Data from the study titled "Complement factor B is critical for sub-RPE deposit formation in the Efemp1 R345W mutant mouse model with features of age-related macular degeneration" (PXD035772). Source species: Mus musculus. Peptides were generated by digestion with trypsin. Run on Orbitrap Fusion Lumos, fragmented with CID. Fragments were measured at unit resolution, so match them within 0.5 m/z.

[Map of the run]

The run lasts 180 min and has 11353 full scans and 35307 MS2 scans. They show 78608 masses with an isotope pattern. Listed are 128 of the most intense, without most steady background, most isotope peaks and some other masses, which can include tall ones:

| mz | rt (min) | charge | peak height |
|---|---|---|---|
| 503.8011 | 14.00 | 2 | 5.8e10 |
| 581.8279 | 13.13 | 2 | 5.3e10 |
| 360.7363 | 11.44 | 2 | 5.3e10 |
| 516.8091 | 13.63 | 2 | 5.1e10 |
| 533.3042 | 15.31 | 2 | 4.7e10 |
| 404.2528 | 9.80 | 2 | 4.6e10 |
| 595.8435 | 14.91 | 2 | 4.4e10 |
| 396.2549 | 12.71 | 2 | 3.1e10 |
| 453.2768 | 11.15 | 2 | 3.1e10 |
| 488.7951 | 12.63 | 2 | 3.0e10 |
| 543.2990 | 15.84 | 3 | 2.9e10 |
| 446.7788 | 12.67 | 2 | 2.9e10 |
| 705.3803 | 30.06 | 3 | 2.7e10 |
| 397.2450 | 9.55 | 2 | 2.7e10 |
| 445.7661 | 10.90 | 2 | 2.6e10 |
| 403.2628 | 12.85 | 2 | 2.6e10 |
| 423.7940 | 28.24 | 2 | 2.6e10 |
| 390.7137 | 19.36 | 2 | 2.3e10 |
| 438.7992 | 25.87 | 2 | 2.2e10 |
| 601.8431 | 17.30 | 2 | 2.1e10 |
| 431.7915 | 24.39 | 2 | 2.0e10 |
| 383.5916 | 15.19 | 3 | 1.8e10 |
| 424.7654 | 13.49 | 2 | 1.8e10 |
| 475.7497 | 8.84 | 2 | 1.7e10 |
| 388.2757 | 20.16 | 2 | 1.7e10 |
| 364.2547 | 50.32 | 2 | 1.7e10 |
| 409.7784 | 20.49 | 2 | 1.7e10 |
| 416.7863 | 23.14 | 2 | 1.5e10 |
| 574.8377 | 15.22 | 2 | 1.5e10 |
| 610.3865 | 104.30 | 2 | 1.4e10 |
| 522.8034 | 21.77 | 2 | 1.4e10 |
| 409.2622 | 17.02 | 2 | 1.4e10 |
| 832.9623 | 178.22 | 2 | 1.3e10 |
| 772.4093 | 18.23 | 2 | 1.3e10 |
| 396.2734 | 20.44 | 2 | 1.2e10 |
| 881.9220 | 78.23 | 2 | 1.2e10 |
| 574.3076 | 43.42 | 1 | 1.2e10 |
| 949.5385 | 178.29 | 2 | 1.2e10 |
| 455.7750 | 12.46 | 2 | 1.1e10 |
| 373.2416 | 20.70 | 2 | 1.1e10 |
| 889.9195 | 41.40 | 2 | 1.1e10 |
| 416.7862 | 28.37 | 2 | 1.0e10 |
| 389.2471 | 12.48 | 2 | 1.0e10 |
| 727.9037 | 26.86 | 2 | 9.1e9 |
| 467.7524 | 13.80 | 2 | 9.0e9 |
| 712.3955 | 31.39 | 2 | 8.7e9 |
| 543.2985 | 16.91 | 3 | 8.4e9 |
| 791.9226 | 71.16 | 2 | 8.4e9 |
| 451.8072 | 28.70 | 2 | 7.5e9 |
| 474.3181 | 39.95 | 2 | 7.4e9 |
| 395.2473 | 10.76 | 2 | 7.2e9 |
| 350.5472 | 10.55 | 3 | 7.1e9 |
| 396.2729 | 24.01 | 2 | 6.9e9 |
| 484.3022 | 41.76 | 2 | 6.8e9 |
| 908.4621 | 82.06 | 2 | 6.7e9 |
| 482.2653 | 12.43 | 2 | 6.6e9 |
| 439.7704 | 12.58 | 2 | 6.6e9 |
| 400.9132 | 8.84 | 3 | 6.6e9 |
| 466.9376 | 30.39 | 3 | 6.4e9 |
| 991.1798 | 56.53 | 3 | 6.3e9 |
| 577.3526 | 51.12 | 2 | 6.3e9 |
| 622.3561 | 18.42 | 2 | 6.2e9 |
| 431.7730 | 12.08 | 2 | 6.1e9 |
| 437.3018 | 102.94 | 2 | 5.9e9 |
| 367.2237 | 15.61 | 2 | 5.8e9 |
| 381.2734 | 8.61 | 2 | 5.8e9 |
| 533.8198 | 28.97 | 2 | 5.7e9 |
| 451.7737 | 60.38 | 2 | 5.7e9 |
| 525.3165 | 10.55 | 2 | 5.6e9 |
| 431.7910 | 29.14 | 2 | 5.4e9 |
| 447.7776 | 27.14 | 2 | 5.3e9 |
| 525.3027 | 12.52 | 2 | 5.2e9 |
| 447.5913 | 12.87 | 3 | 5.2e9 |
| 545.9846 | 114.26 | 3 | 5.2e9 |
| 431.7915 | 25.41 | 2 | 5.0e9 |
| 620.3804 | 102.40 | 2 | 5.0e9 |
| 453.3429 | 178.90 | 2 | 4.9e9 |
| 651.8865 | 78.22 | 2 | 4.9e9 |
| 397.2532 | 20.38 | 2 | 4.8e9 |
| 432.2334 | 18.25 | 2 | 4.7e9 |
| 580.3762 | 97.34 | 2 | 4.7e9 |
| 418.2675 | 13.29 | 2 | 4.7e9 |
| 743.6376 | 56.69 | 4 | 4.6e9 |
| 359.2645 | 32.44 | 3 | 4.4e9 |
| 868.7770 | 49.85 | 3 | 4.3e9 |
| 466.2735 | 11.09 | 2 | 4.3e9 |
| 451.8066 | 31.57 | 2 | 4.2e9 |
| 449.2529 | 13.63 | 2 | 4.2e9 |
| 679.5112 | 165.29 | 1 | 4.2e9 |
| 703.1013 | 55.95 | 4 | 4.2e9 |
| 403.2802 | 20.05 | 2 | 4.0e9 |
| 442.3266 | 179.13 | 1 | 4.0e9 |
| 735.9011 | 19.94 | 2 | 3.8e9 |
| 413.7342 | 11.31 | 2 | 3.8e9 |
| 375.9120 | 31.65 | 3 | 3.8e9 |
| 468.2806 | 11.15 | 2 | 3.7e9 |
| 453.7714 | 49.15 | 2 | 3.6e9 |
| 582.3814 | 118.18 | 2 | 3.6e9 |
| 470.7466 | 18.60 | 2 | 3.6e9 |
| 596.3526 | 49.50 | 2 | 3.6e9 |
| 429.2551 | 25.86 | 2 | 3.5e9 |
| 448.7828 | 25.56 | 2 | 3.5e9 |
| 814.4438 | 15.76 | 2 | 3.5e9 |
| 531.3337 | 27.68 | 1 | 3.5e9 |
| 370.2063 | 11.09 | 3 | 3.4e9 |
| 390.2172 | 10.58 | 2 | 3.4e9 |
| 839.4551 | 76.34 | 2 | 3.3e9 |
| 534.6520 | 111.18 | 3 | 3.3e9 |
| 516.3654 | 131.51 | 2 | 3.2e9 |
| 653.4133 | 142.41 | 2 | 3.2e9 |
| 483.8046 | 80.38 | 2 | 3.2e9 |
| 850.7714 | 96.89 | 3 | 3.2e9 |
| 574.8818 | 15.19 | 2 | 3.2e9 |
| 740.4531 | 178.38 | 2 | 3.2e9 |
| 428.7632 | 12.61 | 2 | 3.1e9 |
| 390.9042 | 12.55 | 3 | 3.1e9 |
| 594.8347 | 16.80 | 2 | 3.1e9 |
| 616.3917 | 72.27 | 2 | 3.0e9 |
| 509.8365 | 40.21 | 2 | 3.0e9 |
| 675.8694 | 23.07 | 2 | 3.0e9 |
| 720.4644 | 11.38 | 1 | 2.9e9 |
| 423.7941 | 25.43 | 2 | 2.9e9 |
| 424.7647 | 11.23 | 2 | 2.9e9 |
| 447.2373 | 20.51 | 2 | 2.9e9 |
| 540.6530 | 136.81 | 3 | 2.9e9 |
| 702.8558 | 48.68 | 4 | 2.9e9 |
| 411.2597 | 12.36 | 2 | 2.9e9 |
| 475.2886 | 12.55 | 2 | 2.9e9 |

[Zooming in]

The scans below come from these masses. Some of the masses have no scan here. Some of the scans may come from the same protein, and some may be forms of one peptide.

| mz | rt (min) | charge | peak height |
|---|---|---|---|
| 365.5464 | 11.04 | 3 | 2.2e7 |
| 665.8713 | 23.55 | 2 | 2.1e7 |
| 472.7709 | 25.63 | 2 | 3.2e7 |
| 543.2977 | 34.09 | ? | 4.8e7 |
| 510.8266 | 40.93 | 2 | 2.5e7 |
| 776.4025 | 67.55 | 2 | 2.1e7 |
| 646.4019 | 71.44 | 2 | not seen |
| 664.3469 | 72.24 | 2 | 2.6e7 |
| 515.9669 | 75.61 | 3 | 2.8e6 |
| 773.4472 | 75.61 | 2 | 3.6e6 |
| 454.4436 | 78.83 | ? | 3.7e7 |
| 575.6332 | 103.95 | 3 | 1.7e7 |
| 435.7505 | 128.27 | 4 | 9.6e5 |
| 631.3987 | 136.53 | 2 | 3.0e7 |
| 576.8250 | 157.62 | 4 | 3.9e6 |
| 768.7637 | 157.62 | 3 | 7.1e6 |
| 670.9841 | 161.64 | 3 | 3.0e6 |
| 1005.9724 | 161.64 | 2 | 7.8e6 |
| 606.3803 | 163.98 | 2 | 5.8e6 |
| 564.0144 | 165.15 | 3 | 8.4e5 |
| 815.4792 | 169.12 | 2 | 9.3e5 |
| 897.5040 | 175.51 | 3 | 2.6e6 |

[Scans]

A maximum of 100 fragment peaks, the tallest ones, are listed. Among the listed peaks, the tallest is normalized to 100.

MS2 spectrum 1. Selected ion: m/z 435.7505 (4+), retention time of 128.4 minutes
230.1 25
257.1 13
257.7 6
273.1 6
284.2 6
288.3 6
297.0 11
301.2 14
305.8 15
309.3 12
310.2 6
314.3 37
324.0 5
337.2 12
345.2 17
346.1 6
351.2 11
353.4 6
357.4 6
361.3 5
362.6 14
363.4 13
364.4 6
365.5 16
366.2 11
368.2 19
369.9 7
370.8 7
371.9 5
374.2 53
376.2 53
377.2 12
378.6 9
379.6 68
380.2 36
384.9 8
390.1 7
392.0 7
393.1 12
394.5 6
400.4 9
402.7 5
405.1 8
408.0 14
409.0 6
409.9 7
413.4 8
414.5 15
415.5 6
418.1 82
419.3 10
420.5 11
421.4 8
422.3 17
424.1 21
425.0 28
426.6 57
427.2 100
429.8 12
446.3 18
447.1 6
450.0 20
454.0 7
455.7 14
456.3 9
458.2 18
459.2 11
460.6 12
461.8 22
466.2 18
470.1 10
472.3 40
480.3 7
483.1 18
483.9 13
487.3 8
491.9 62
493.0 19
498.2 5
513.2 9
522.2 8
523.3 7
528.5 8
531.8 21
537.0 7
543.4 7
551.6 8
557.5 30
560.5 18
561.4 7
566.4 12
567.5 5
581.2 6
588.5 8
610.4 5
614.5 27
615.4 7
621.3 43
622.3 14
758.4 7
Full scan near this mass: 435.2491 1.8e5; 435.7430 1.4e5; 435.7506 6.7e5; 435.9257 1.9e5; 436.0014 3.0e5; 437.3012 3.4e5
Peak labels: y3^2 = 314.3; b1 = 345.2; y7^3 = 374.2; y1 = 376.2; y1 iso1 = 377.2; b4^2 = 379.6; b2 = 458.2; y6^2 = 491.9; y2 = 513.2; b7^2 = 557.5; y7^2 = 560.5; b8^2 = 614.5; b3 = 621.3; b3 iso1 = 622.3; b4 = 758.4
Candidates, best first:
1) (tmt)-DLYHILENHK(tmt) [99%]
Source protein: Homeobox protein SIX3 (Six3, Q62233)

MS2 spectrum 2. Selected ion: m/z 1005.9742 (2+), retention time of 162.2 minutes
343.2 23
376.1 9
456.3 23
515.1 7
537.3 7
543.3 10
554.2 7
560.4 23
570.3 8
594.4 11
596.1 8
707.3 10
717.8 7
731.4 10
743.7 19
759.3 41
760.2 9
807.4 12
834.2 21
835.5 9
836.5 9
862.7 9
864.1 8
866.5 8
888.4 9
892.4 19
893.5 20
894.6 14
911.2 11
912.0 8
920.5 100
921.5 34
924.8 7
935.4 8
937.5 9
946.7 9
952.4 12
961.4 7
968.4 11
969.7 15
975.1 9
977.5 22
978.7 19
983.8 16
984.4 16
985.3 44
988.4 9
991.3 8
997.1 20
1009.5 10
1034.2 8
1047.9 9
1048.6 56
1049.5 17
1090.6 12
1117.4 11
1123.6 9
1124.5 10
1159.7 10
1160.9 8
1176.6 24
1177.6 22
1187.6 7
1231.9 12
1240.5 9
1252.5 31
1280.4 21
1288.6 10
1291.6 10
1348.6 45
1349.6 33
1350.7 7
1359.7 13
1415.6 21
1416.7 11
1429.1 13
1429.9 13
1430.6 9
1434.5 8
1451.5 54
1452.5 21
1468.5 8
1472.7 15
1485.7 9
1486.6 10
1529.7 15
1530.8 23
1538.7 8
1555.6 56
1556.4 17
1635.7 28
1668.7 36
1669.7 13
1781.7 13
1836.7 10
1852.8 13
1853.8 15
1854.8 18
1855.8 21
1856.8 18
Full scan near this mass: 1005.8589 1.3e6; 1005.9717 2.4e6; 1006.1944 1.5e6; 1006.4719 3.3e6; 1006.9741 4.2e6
Peak labels: b1 = 343.2; y3 = 376.1; y5 = 596.1; b4 = 731.4; y6 = 759.3; y6 iso1 = 760.2; a5 = 866.5; y7 = 888.4; y8-NH3 = 985.3; precursor-H2O^2 = 997.1; b6 = 1009.5; y9 = 1117.4; b7 = 1123.6; b8 = 1252.5; y10 = 1280.4; b9 = 1415.6; b9 iso1 = 1416.7; b10 = 1472.7; b11 = 1635.7; y13 = 1668.7; y13 iso1 = 1669.7; b13 = 1836.7
Candidates, best first:
1) (tmt)-LVAW(diox)YDNEYGYSNR [85%]
Source protein: Glyceraldehyde-3-phosphate dehydrogenase, testis-specific (Gapdhs, Q64467)

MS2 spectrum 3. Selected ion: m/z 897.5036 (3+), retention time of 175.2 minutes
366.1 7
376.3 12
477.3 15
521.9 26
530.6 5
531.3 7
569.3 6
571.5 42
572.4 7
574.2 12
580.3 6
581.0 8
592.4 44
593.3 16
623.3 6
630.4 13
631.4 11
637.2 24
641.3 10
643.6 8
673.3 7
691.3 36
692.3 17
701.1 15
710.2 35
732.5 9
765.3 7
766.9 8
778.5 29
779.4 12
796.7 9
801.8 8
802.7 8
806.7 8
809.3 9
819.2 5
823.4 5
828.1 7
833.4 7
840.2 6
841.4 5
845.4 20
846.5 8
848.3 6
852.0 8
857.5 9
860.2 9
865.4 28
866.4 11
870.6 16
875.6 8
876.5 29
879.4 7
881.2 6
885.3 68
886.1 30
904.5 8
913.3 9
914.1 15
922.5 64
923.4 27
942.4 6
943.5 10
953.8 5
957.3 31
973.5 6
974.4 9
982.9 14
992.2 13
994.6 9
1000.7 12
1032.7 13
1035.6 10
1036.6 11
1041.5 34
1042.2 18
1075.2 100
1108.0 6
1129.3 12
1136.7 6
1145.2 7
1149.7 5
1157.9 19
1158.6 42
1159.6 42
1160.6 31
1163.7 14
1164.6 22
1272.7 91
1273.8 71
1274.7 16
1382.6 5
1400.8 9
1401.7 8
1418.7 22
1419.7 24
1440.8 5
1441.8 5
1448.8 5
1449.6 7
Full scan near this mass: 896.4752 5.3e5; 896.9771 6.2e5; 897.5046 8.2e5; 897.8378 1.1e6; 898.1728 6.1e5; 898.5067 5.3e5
Peak labels: y1 = 376.3; y2 = 477.3; b3 = 531.3; y3 = 592.4; y3 iso1 = 593.3; y4-H2O = 673.3; y4 = 691.3; y4 iso1 = 692.3; y12^2 = 710.2; b6 = 732.5; y5 = 778.5; y5 iso1 = 779.4; b7 = 845.4; b7 iso1 = 846.5; y6 = 865.4; y6 iso1 = 866.4; b16^2 = 885.3; b17-H2O^2 or y7-H2O = 904.5; b17^2 = 913.3; y7 = 922.5; b18^2 = 957.3; b8 = 973.5; b19^2 = 1000.7; y8 = 1035.6; b22^2 = 1158.6; y9 = 1163.7; b11 = 1272.7; b11 iso1 = 1273.8; y12 = 1418.7; y12 iso1 = 1419.7; b13 = 1440.8; b13 iso1 = 1441.8
Candidates, best first:
1) (tmt)-TVTSGGIQSVLPASQLGSSVDTK(tmt) [99%]
Source protein: Rab11 family-interacting protein 5 (Rab11fip5, Q6ZQ33)

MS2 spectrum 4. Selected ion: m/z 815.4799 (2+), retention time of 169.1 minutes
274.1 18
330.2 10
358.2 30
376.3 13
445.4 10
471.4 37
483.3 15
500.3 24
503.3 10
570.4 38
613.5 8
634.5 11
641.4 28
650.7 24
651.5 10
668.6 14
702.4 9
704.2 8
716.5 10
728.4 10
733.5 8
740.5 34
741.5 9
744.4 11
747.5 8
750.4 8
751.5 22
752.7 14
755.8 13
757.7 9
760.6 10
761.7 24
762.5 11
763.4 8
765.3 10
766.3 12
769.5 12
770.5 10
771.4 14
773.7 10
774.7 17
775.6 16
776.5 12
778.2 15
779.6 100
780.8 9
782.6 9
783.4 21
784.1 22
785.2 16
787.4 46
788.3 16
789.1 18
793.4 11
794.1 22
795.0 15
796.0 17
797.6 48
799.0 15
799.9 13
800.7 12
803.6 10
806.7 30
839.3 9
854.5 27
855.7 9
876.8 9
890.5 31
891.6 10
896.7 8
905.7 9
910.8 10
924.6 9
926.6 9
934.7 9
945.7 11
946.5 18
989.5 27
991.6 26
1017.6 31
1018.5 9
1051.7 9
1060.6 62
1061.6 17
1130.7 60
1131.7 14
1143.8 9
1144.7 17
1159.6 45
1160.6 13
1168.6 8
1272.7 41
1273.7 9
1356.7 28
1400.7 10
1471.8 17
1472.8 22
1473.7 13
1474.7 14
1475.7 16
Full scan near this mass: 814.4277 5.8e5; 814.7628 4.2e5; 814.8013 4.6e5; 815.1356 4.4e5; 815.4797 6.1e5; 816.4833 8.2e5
Peak labels: y2 = 274.1; a1 = 330.2; b1 = 358.2; b2 = 471.4; y4-NH3 = 483.3; y4 = 500.3; b3 = 570.4; a4 or y5 = 613.5; b4 = 641.4; b5 = 740.5; b5 iso1 = 741.5; y6 = 776.5; precursor-H2O^2 = 806.7; b6 = 854.5; b6 iso1 = 855.7; y7 = 890.5; y7 iso1 = 891.6; y8 = 989.5; b7 = 1017.6; b7 iso1 = 1018.5; y9 = 1060.6; y9 iso1 = 1061.6; b8 = 1130.7; b8 iso1 = 1131.7; y10 = 1159.6; y10 iso1 = 1160.6; y11 = 1272.7; y11 iso1 = 1273.7; b10 = 1356.7
Candidates, best first:
1) (tmt)-QLVAVNYIPEVR [99%]
Source protein: Dynactin subunit 4 (Dctn4, Q8CBY8)

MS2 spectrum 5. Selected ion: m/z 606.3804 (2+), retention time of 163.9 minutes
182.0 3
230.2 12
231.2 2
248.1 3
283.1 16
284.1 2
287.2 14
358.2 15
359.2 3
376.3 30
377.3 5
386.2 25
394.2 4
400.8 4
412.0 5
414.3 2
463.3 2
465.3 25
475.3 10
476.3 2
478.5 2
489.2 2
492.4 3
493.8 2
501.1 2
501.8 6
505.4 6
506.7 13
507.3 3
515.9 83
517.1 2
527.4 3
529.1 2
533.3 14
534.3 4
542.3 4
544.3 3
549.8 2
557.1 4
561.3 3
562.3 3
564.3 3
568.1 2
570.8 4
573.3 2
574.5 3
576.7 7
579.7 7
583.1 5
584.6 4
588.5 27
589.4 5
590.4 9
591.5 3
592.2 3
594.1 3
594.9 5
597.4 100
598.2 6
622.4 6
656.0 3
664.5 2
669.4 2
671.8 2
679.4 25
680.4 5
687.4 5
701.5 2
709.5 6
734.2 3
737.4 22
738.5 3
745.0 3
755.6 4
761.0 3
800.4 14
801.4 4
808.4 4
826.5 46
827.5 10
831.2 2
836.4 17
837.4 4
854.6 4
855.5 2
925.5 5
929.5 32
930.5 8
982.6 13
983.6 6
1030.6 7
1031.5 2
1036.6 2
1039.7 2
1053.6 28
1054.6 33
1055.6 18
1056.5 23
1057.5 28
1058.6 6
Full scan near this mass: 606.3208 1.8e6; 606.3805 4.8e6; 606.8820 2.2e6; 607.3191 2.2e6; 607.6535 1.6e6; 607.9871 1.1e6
Peak labels: b1 = 287.2; a2 or y1-H2O = 358.2; y1 = 376.3; y1 iso1 = 377.3; b2 = 386.2; y2 = 475.3; y2 iso1 = 476.3; a3 = 505.4; b3 = 533.3; b3 iso1 = 534.3; b4 = 590.4; b4 iso1 = 591.5; precursor-H2O^2 = 597.4; y3 = 622.4; y4 = 679.4; y4 iso1 = 680.4; b5 = 737.4; b5 iso1 = 738.5; y5 = 826.5; y5 iso1 = 827.5; b6 = 836.4; b6 iso1 = 837.4; y6 = 925.5
Candidates, best first:
1) (tmt)-GVFGFVK(tmt) [99%]
Source protein: Obscurin (Obscn, A2AAJ9)

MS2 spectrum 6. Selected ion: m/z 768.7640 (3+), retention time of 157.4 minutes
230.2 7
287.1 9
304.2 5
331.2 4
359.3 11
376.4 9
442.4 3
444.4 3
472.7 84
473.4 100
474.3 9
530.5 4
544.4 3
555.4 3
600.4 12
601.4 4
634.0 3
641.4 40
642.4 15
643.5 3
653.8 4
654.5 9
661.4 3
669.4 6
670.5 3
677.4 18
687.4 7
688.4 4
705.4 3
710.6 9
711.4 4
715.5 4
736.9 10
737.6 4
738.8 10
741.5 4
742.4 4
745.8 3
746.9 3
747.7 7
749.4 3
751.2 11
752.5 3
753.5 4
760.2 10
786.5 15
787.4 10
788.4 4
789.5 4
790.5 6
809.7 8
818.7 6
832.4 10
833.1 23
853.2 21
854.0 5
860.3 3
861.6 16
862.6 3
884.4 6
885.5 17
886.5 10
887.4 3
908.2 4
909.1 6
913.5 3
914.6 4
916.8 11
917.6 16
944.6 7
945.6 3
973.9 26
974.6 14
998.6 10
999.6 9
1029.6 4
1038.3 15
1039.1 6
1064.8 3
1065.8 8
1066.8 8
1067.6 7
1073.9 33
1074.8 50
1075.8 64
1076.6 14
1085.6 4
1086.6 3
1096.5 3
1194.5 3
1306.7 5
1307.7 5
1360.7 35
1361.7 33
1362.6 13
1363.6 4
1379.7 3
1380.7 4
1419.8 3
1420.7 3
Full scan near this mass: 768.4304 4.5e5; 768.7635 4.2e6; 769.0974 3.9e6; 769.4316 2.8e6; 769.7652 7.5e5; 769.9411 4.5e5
Peak labels: a1 = 331.2; b1 = 359.3; y1 = 376.4; a2 = 444.4; y6^2 = 472.7; y2 = 473.4; y2 iso1 = 474.3; y3 = 544.4; b3 = 600.4; y4 = 641.4; y4 iso1 = 642.4; y9^2 = 653.8; b4-H2O = 669.4; b4-H2O iso1 = 670.5; b4 = 687.4; b4 iso1 = 688.4; y10^2 = 710.6; y11^2 = 760.2; b5 = 786.5; b5 iso1 = 787.4; y12^2 = 809.7; b12^2 = 832.4; y13^2 = 853.2; b6 = 885.5; b6 iso1 = 886.5; b14^2 or y14^2 = 916.8; y6 = 944.6; y6 iso1 = 945.6; y15^2 = 973.9; b7 = 998.6; b8 = 1085.6; b8 iso1 = 1086.6; y9 = 1306.7; y9 iso1 = 1307.7; b10 = 1360.7; b10 iso1 = 1361.7; y10 = 1419.8
Candidates, best first:
1) (tmt)-ELQSVVLSC(cam)DFRPAPK(tmt) [99%]
Source protein: Obscurin (Obscn, A2AAJ9)

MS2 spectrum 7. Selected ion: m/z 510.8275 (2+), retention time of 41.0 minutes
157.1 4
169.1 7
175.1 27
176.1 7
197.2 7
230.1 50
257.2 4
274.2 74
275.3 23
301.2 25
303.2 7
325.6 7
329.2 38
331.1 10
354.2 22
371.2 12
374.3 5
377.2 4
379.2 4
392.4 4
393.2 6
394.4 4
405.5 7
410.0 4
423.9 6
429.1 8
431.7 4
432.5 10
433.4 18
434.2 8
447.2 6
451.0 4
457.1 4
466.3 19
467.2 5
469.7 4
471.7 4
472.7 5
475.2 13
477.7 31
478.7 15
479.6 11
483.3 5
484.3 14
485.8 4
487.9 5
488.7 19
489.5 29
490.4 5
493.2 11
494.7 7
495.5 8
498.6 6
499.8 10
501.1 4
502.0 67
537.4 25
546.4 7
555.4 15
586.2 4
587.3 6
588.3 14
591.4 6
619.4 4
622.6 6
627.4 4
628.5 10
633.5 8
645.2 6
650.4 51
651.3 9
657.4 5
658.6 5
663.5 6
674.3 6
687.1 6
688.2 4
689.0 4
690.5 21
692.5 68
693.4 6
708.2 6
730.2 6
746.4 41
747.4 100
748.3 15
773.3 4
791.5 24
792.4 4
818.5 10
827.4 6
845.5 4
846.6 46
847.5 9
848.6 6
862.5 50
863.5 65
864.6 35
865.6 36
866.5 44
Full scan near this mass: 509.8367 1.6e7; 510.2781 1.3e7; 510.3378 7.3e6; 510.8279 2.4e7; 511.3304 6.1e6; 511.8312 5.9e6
Peak labels: y1-H2O = 157.1; y1 = 175.1; y2-NH3 = 257.2; y2 = 274.2; a1 = 301.2; b1 = 329.2; y3-NH3 = 354.2; y3 = 371.2; b2 = 466.3; y4 = 484.3; precursor-H2O^2 = 502.0; b3 = 537.4; y5 = 555.4; b4 = 650.4; b4 iso1 = 651.3; y6 = 692.5; y6 iso1 = 693.4; b5 = 747.4; b5 iso1 = 748.3; a6 = 818.5; b6 = 846.6; b6 iso1 = 847.5
Candidates, best first:
1) (tmt)-VHALPVR [98%]
Source protein: Obscurin (Obscn, A2AAJ9)

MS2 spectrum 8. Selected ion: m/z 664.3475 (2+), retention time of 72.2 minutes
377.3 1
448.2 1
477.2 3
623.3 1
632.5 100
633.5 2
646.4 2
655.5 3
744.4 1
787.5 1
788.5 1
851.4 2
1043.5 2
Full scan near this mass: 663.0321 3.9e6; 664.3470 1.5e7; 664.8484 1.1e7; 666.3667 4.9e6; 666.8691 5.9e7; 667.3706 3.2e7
Peak labels: a2 = 448.2; y5 = 477.2; b3 = 623.3; precursor-H2O^2 = 655.5; b5 = 851.4
Candidates, best first:
1) (tmt)-FVM(ox)VESGASR [90%]
Source protein: Obscurin (Obscn, A2AAJ9)

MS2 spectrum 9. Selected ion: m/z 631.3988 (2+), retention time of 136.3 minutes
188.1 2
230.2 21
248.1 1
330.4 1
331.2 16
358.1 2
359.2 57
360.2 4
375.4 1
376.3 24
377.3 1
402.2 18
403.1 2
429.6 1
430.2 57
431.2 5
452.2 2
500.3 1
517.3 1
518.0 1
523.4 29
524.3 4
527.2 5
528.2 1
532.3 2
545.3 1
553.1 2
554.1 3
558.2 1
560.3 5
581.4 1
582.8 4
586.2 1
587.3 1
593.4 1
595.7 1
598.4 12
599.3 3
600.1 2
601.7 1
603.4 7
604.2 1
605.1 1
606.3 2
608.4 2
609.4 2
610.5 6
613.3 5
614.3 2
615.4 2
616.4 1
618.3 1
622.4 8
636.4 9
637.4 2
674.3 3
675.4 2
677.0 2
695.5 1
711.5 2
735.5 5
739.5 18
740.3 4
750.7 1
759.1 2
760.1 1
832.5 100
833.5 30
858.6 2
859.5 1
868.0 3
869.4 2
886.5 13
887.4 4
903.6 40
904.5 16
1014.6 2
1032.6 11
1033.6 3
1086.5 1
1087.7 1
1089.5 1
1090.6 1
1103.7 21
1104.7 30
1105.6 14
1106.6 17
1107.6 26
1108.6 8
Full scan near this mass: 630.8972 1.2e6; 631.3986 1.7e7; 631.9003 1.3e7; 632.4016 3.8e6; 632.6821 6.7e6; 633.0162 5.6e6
Peak labels: a1 = 331.2; b1 = 359.2; b1 iso1 = 360.2; y1 = 376.3; y1 iso1 = 377.3; a2 = 402.2; b2 = 430.2; b2 iso1 = 431.2; y2 = 523.4; y2 iso1 = 524.3; b3 = 527.2; b3 iso1 = 528.2; a4 = 598.4; b4-H2O = 608.4; precursor-H2O^2 = 622.4; y3 = 636.4; y3 iso1 = 637.4; y4 = 735.5; b5 = 739.5; b5 iso1 = 740.3; y5 = 832.5; y5 iso1 = 833.5; a6 = 858.6; b6 = 886.5; b6 iso1 = 887.4; y6 = 903.6; y6 iso1 = 904.5
Candidates, best first:
1) (tmt)-EAPVLFK(tmt) [99%]
Source protein: Obscurin (Obscn, A2AAJ9)

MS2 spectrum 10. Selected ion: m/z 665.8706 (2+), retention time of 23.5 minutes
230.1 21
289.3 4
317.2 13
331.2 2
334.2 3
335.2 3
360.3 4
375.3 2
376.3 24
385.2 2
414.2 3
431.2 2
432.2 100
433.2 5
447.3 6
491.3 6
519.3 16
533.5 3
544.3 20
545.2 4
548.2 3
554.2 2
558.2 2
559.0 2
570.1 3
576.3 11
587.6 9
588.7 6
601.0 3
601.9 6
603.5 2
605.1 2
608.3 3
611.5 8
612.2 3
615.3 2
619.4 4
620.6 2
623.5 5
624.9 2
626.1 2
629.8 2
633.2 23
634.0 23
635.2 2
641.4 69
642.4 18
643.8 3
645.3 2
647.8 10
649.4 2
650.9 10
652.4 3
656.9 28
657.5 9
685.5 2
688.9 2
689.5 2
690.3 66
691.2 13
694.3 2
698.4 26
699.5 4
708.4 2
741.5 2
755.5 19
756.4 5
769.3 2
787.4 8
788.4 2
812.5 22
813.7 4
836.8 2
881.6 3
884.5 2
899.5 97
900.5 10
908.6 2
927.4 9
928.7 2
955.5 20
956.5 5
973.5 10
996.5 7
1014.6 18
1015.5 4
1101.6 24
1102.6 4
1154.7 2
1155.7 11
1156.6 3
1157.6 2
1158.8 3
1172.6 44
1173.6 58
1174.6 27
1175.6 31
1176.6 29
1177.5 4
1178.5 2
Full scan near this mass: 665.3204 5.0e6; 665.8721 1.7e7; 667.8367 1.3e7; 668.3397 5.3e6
Peak labels: a1 = 289.3; b1 = 317.2; y1 = 376.3; b2-H2O = 414.2; b2 = 432.2; b2 iso1 = 433.2; y2 = 447.3; a3 = 491.3; b3 = 519.3; y3 = 544.3; y3 iso1 = 545.2; a4 = 548.2; b4 = 576.3; y4-H2O = 623.5; b5 = 633.2; y4 = 641.4; y4 iso1 = 642.4; precursor-H2O^2 = 656.9; b6 = 690.3; b6 iso1 = 691.2; y5 = 698.4; y5 iso1 = 699.5; y6 = 755.5; y6 iso1 = 756.4; b7-H2O = 769.3; b7 = 787.4; b7 iso1 = 788.4; y7 = 812.5; y7 iso1 = 813.7; y8-H2O = 881.6; b8 = 884.5; y8 = 899.5; y8 iso1 = 900.5; a9 = 927.4; b9 = 955.5; b9 iso1 = 956.5; y9-H2O = 996.5; y9 = 1014.6; y9 iso1 = 1015.5
Candidates, best first:
1) (tmt)-SDSGGGPPAK(tmt) [99%]
Source protein: Pinin (Pnn, O35691)

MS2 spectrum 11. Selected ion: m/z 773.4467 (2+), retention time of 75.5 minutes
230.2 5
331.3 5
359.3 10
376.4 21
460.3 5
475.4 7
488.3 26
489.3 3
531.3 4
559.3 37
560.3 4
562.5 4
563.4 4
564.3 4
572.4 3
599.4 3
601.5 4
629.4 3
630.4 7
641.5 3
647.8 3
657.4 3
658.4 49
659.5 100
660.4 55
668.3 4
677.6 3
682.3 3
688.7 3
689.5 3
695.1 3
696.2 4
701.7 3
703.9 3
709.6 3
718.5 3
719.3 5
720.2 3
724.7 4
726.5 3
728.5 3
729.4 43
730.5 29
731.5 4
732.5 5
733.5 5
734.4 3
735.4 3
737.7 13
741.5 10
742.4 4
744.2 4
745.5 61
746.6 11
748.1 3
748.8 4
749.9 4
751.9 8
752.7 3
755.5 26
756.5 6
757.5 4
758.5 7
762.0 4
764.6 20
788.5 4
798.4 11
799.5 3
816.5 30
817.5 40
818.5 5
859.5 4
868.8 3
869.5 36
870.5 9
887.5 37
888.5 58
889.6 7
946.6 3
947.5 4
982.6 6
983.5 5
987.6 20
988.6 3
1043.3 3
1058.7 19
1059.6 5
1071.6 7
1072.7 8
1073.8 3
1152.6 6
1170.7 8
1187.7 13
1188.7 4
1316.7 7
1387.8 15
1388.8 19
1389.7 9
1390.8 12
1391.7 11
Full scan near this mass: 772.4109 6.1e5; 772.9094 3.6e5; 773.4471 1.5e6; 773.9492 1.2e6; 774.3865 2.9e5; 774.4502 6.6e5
Peak labels: a1 = 331.3; b1 = 359.3; y1 = 376.4; a2 = 460.3; y2 = 475.4; b2 = 488.3; b2 iso1 = 489.3; a3 = 531.3; b3 = 559.3; b3 iso1 = 560.3; y3 = 562.5; a4 = 630.4; y4-H2O = 641.5; b4 = 658.4; y4 = 659.5; y4 iso1 = 660.4; b5 = 729.4; y5 = 730.5; y5 iso1 = 731.5; precursor-H2O^2 = 764.6; a6 = 788.5; b6-H2O = 798.4; b6 = 816.5; y6 = 817.5; y6 iso1 = 818.5; a7 = 859.5; b7-H2O = 869.5; b7-H2O iso1 = 870.5; b7 = 887.5; y7 = 888.5; y7 iso1 = 889.6; y8 = 987.6; y8 iso1 = 988.6; y9 = 1058.7; y9 iso1 = 1059.6; b9 = 1071.6; b10-H2O = 1152.6; b10 = 1170.7; y10 = 1187.7; y10 iso1 = 1188.7
Candidates, best first:
1) (tmt)-EEAVASAPSVK(tmt) [99%]
Source protein: Protein scribble homolog (Scrib, Q80U72)

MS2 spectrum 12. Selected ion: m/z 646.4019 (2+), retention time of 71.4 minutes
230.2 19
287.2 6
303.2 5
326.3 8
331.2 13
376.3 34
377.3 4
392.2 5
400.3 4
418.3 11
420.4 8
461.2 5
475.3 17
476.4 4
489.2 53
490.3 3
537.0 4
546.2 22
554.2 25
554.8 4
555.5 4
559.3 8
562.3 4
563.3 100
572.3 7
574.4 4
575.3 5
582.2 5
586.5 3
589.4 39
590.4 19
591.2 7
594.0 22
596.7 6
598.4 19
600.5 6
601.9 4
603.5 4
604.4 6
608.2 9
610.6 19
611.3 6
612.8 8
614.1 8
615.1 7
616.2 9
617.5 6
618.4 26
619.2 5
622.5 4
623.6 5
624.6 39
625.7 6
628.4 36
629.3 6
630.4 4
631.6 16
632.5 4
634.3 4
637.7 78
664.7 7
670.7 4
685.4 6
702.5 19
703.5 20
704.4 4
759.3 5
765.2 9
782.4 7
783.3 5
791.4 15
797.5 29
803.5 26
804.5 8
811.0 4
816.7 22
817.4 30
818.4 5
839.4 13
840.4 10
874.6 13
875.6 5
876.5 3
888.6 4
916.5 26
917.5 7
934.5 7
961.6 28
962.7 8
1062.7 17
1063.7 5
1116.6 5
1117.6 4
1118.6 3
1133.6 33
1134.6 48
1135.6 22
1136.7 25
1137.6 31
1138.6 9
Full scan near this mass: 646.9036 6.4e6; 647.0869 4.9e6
Peak labels: a1 = 303.2; b1 = 331.2; y1 = 376.3; y1 iso1 = 377.3; b2-H2O = 400.3; b2 = 418.3; a3 = 461.2; y2 = 475.3; y2 iso1 = 476.4; b3 = 489.2; b3 iso1 = 490.3; a4 = 562.3; y3 = 589.4; b4 = 590.4; precursor-H2O^2 = 637.7; y4 = 702.5; b5 = 703.5; b5 iso1 = 704.4; y5 = 803.5; y5 iso1 = 804.5; b6 = 817.4; b6 iso1 = 818.4; y6 = 874.6; y6 iso1 = 875.6; b7 = 916.5; b7 iso1 = 917.5; y7 = 961.6; y7 iso1 = 962.7
Candidates, best first:
1) (tmt)-TSATLNVK(tmt) [99%]
Source protein: Obscurin (Obscn, A2AAJ9)

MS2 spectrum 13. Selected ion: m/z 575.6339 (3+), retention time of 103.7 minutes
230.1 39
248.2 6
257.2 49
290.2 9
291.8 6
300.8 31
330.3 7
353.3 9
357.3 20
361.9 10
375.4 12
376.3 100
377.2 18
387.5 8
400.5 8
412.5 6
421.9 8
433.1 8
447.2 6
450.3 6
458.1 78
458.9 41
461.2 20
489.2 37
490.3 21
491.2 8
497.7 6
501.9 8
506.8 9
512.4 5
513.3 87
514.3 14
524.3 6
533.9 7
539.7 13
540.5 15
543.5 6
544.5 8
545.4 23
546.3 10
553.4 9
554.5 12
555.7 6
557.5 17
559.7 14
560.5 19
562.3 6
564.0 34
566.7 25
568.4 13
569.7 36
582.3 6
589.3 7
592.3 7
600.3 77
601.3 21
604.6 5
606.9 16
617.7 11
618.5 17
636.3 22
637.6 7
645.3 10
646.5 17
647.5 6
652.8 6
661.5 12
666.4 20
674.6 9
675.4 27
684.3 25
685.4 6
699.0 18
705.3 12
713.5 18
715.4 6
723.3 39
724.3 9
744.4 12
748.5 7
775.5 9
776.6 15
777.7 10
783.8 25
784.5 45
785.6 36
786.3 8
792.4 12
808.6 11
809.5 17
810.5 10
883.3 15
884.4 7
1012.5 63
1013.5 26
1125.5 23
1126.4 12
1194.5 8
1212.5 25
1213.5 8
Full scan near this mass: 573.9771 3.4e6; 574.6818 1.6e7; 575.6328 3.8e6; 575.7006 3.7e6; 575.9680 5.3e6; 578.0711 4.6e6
Peak labels: y2^2 = 257.2; y3^2 = 300.8; y4^2 = 357.3; y1 = 376.3; y1 iso1 = 377.2; y5^2 = 421.9; b2 = 489.2; b6-H2O^2 = 497.7; y6^2 = 501.9; b6^2 = 506.8; y2 = 513.3; y2 iso1 = 514.3; y7^2 = 545.4; precursor-H2O^3 = 569.7; y3-H2O = 582.3; y3 = 600.3; y3 iso1 = 601.3; b8^2 = 606.9; b3 = 636.3; b9-H2O^2 = 666.4; b9^2 = 675.4; y9^2 = 699.0; y4 = 713.5; b4 = 723.3; b4 iso1 = 724.3; b5 = 883.3; b5 iso1 = 884.4; b6 = 1012.5; b6 iso1 = 1013.5; b7 = 1125.5; b7 iso1 = 1126.4; b8-H2O = 1194.5; b8 = 1212.5; b8 iso1 = 1213.5
Candidates, best first:
1) (tmt)-VC(cam)FSC(cam)ELSHK(tmt) [99%]
Source protein: Obscurin (Obscn, A2AAJ9)

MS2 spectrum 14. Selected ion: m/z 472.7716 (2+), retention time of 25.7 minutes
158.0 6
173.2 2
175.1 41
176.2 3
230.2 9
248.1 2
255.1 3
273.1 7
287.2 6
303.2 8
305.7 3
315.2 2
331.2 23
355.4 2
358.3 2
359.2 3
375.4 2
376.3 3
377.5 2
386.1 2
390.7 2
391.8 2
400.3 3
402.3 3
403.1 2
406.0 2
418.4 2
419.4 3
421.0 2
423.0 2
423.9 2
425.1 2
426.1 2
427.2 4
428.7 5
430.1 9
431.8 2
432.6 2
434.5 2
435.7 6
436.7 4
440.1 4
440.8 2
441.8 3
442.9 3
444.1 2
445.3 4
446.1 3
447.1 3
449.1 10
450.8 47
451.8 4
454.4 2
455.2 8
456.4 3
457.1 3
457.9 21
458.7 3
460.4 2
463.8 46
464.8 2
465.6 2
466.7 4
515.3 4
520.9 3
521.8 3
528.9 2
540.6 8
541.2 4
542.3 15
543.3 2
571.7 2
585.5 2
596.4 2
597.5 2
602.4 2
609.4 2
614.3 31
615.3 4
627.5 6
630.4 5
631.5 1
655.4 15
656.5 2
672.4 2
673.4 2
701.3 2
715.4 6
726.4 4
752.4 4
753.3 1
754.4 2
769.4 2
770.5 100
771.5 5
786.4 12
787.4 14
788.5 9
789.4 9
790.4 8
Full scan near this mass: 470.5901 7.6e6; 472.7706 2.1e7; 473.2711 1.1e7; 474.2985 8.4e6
Peak labels: y1 = 175.1; a1 = 303.2; b1 = 331.2; y3 = 359.2; a2 = 400.3; y4 = 430.1; precursor-H2O^2 = 463.8; b3 = 515.3; y6-H2O = 596.4; y6 = 614.3; y6 iso1 = 615.3; b5-H2O = 655.4; b5-H2O iso1 = 656.5; b5 = 673.4; b6-H2O = 752.4; b6-H2O iso1 = 753.3; b6 = 770.5; b6 iso1 = 771.5
Candidates, best first:
1) (tmt)-TPSASPR [50%]
Source protein: Obscurin (Obscn, A2AAJ9) (or a close relative), if the peptide is right

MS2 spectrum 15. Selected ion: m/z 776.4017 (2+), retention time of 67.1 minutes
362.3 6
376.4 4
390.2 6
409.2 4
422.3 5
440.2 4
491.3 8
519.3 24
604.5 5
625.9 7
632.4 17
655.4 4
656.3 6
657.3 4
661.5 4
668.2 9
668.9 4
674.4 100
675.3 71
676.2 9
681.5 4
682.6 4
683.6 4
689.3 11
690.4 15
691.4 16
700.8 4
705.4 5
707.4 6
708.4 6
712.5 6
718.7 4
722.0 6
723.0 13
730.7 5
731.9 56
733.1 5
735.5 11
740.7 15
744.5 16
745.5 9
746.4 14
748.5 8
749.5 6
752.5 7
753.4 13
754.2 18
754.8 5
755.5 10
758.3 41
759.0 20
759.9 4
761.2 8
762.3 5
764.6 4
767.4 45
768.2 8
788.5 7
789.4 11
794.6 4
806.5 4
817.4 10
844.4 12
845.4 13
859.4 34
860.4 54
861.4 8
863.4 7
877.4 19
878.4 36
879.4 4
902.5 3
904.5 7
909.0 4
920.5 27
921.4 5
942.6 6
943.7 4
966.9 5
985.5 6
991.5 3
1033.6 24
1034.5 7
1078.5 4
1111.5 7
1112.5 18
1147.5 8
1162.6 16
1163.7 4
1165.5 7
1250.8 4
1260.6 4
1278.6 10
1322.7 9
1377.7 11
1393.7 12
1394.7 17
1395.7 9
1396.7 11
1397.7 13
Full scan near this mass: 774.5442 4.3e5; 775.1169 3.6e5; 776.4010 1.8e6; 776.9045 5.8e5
Peak labels: a1 = 362.3; b1 = 390.2; a2 = 491.3; b2 = 519.3; a3 = 604.5; b3 = 632.4; b4 = 689.3; y7 = 735.5; b5 = 746.4; precursor-H2O^2 = 767.4; y8-H2O = 788.5; y8 = 806.5; b6 = 817.4; y9-H2O = 845.4; y9 = 863.4; y10-H2O = 902.5; b7 = 904.5; y10 = 920.5; y10 iso1 = 921.4; b8 = 991.5; y11 = 1033.6; y11 iso1 = 1034.5; b9 = 1078.5; b10-H2O = 1147.5; y12 = 1162.6; y12 iso1 = 1163.7; b10 = 1165.5; b11-H2O = 1260.6; b11 = 1278.6; b12 = 1377.7
Candidates, best first:
1) (tmt)-C(cam)EIGGASSSSIVR [99%]
Source protein: Obscurin (Obscn, A2AAJ9)

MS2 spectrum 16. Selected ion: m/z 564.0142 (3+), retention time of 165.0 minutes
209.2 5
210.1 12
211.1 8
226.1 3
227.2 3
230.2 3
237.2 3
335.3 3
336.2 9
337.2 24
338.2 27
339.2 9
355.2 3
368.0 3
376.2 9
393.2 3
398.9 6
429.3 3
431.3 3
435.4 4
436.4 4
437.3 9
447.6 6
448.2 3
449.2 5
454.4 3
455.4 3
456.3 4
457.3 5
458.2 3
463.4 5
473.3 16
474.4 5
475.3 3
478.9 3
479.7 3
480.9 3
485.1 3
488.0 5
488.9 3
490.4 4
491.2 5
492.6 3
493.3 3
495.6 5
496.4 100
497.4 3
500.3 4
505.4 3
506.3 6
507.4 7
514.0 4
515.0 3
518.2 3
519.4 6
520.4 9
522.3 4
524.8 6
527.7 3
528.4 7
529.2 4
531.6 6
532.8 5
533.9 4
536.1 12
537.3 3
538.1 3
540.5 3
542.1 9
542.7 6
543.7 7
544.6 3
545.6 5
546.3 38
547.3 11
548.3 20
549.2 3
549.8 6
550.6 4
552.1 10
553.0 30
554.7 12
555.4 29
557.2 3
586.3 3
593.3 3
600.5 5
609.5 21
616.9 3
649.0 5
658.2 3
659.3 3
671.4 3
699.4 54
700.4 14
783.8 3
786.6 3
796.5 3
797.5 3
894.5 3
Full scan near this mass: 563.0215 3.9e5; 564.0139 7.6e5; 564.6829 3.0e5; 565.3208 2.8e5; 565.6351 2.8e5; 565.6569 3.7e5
Peak labels: y1 = 376.2; y2 = 473.3; y2 iso1 = 474.4; y7^2 = 496.4; y8^2 or b8^2 = 553.0; b9^2 = 609.5; b4 = 699.4; b5 = 796.5; y5 = 797.5; y6 = 894.5
Candidates, best first:
1) (tmt)-DLQIPPPNLPK(tmt) [99%]
Source protein: Glycogen phosphorylase, brain form (Pygb, Q8CI94)

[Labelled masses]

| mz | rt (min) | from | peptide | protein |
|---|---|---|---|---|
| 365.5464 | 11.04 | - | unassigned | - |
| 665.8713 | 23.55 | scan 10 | (tmt)-SDSGGGPPAK(tmt) | Pnn |
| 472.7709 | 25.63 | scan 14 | (tmt)-TPSASPR (uncertain) | Obscn (or a close relative), if the peptide is right |
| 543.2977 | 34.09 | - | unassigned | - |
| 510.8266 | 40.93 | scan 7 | (tmt)-VHALPVR | Obscn |
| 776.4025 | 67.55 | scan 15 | (tmt)-C(cam)EIGGASSSSIVR | Obscn |
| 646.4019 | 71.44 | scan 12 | (tmt)-TSATLNVK(tmt) | Obscn |
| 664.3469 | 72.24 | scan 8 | (tmt)-FVM(ox)VESGASR | Obscn |
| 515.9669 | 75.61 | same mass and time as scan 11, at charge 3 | (tmt)-EEAVASAPSVK(tmt) | Scrib |
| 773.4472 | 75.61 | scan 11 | (tmt)-EEAVASAPSVK(tmt) | Scrib |
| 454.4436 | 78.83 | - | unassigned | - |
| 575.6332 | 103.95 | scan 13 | (tmt)-VC(cam)FSC(cam)ELSHK(tmt) | Obscn |
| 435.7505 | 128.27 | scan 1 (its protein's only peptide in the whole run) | (tmt)-DLYHILENHK(tmt) | Six3 (rests on one peptide) |
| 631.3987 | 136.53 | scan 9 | (tmt)-EAPVLFK(tmt) | Obscn |
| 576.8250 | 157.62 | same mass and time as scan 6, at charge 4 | (tmt)-ELQSVVLSC(cam)DFRPAPK(tmt) | Obscn |
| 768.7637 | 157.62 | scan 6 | (tmt)-ELQSVVLSC(cam)DFRPAPK(tmt) | Obscn |
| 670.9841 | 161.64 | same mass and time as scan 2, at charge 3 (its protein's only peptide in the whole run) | (tmt)-LVAW(diox)YDNEYGYSNR | Gapdhs (rests on one peptide) |
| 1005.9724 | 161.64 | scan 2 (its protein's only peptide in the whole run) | (tmt)-LVAW(diox)YDNEYGYSNR | Gapdhs (rests on one peptide) |
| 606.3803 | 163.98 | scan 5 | (tmt)-GVFGFVK(tmt) | Obscn |
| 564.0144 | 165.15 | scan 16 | (tmt)-DLQIPPPNLPK(tmt) | Pygb |
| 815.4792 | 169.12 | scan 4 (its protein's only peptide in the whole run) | (tmt)-QLVAVNYIPEVR | Dctn4 (rests on one peptide) |
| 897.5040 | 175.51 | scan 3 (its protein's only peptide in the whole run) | (tmt)-TVTSGGIQSVLPASQLGSSVDTK(tmt) | Rab11fip5 (rests on one peptide) |

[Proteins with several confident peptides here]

- Scans 5, 6, 7, 8, 9, 12, 13 and 15: 8 peptides of Obscurin (Obscn, A2AAJ9). These scans cover residues 2377-2386, 2418-2424, 2914-2929, 3007-3016, 3599-3618, 4296-4303 and 7425-7431 of its 8886 residues. Scan 14 may belong here too.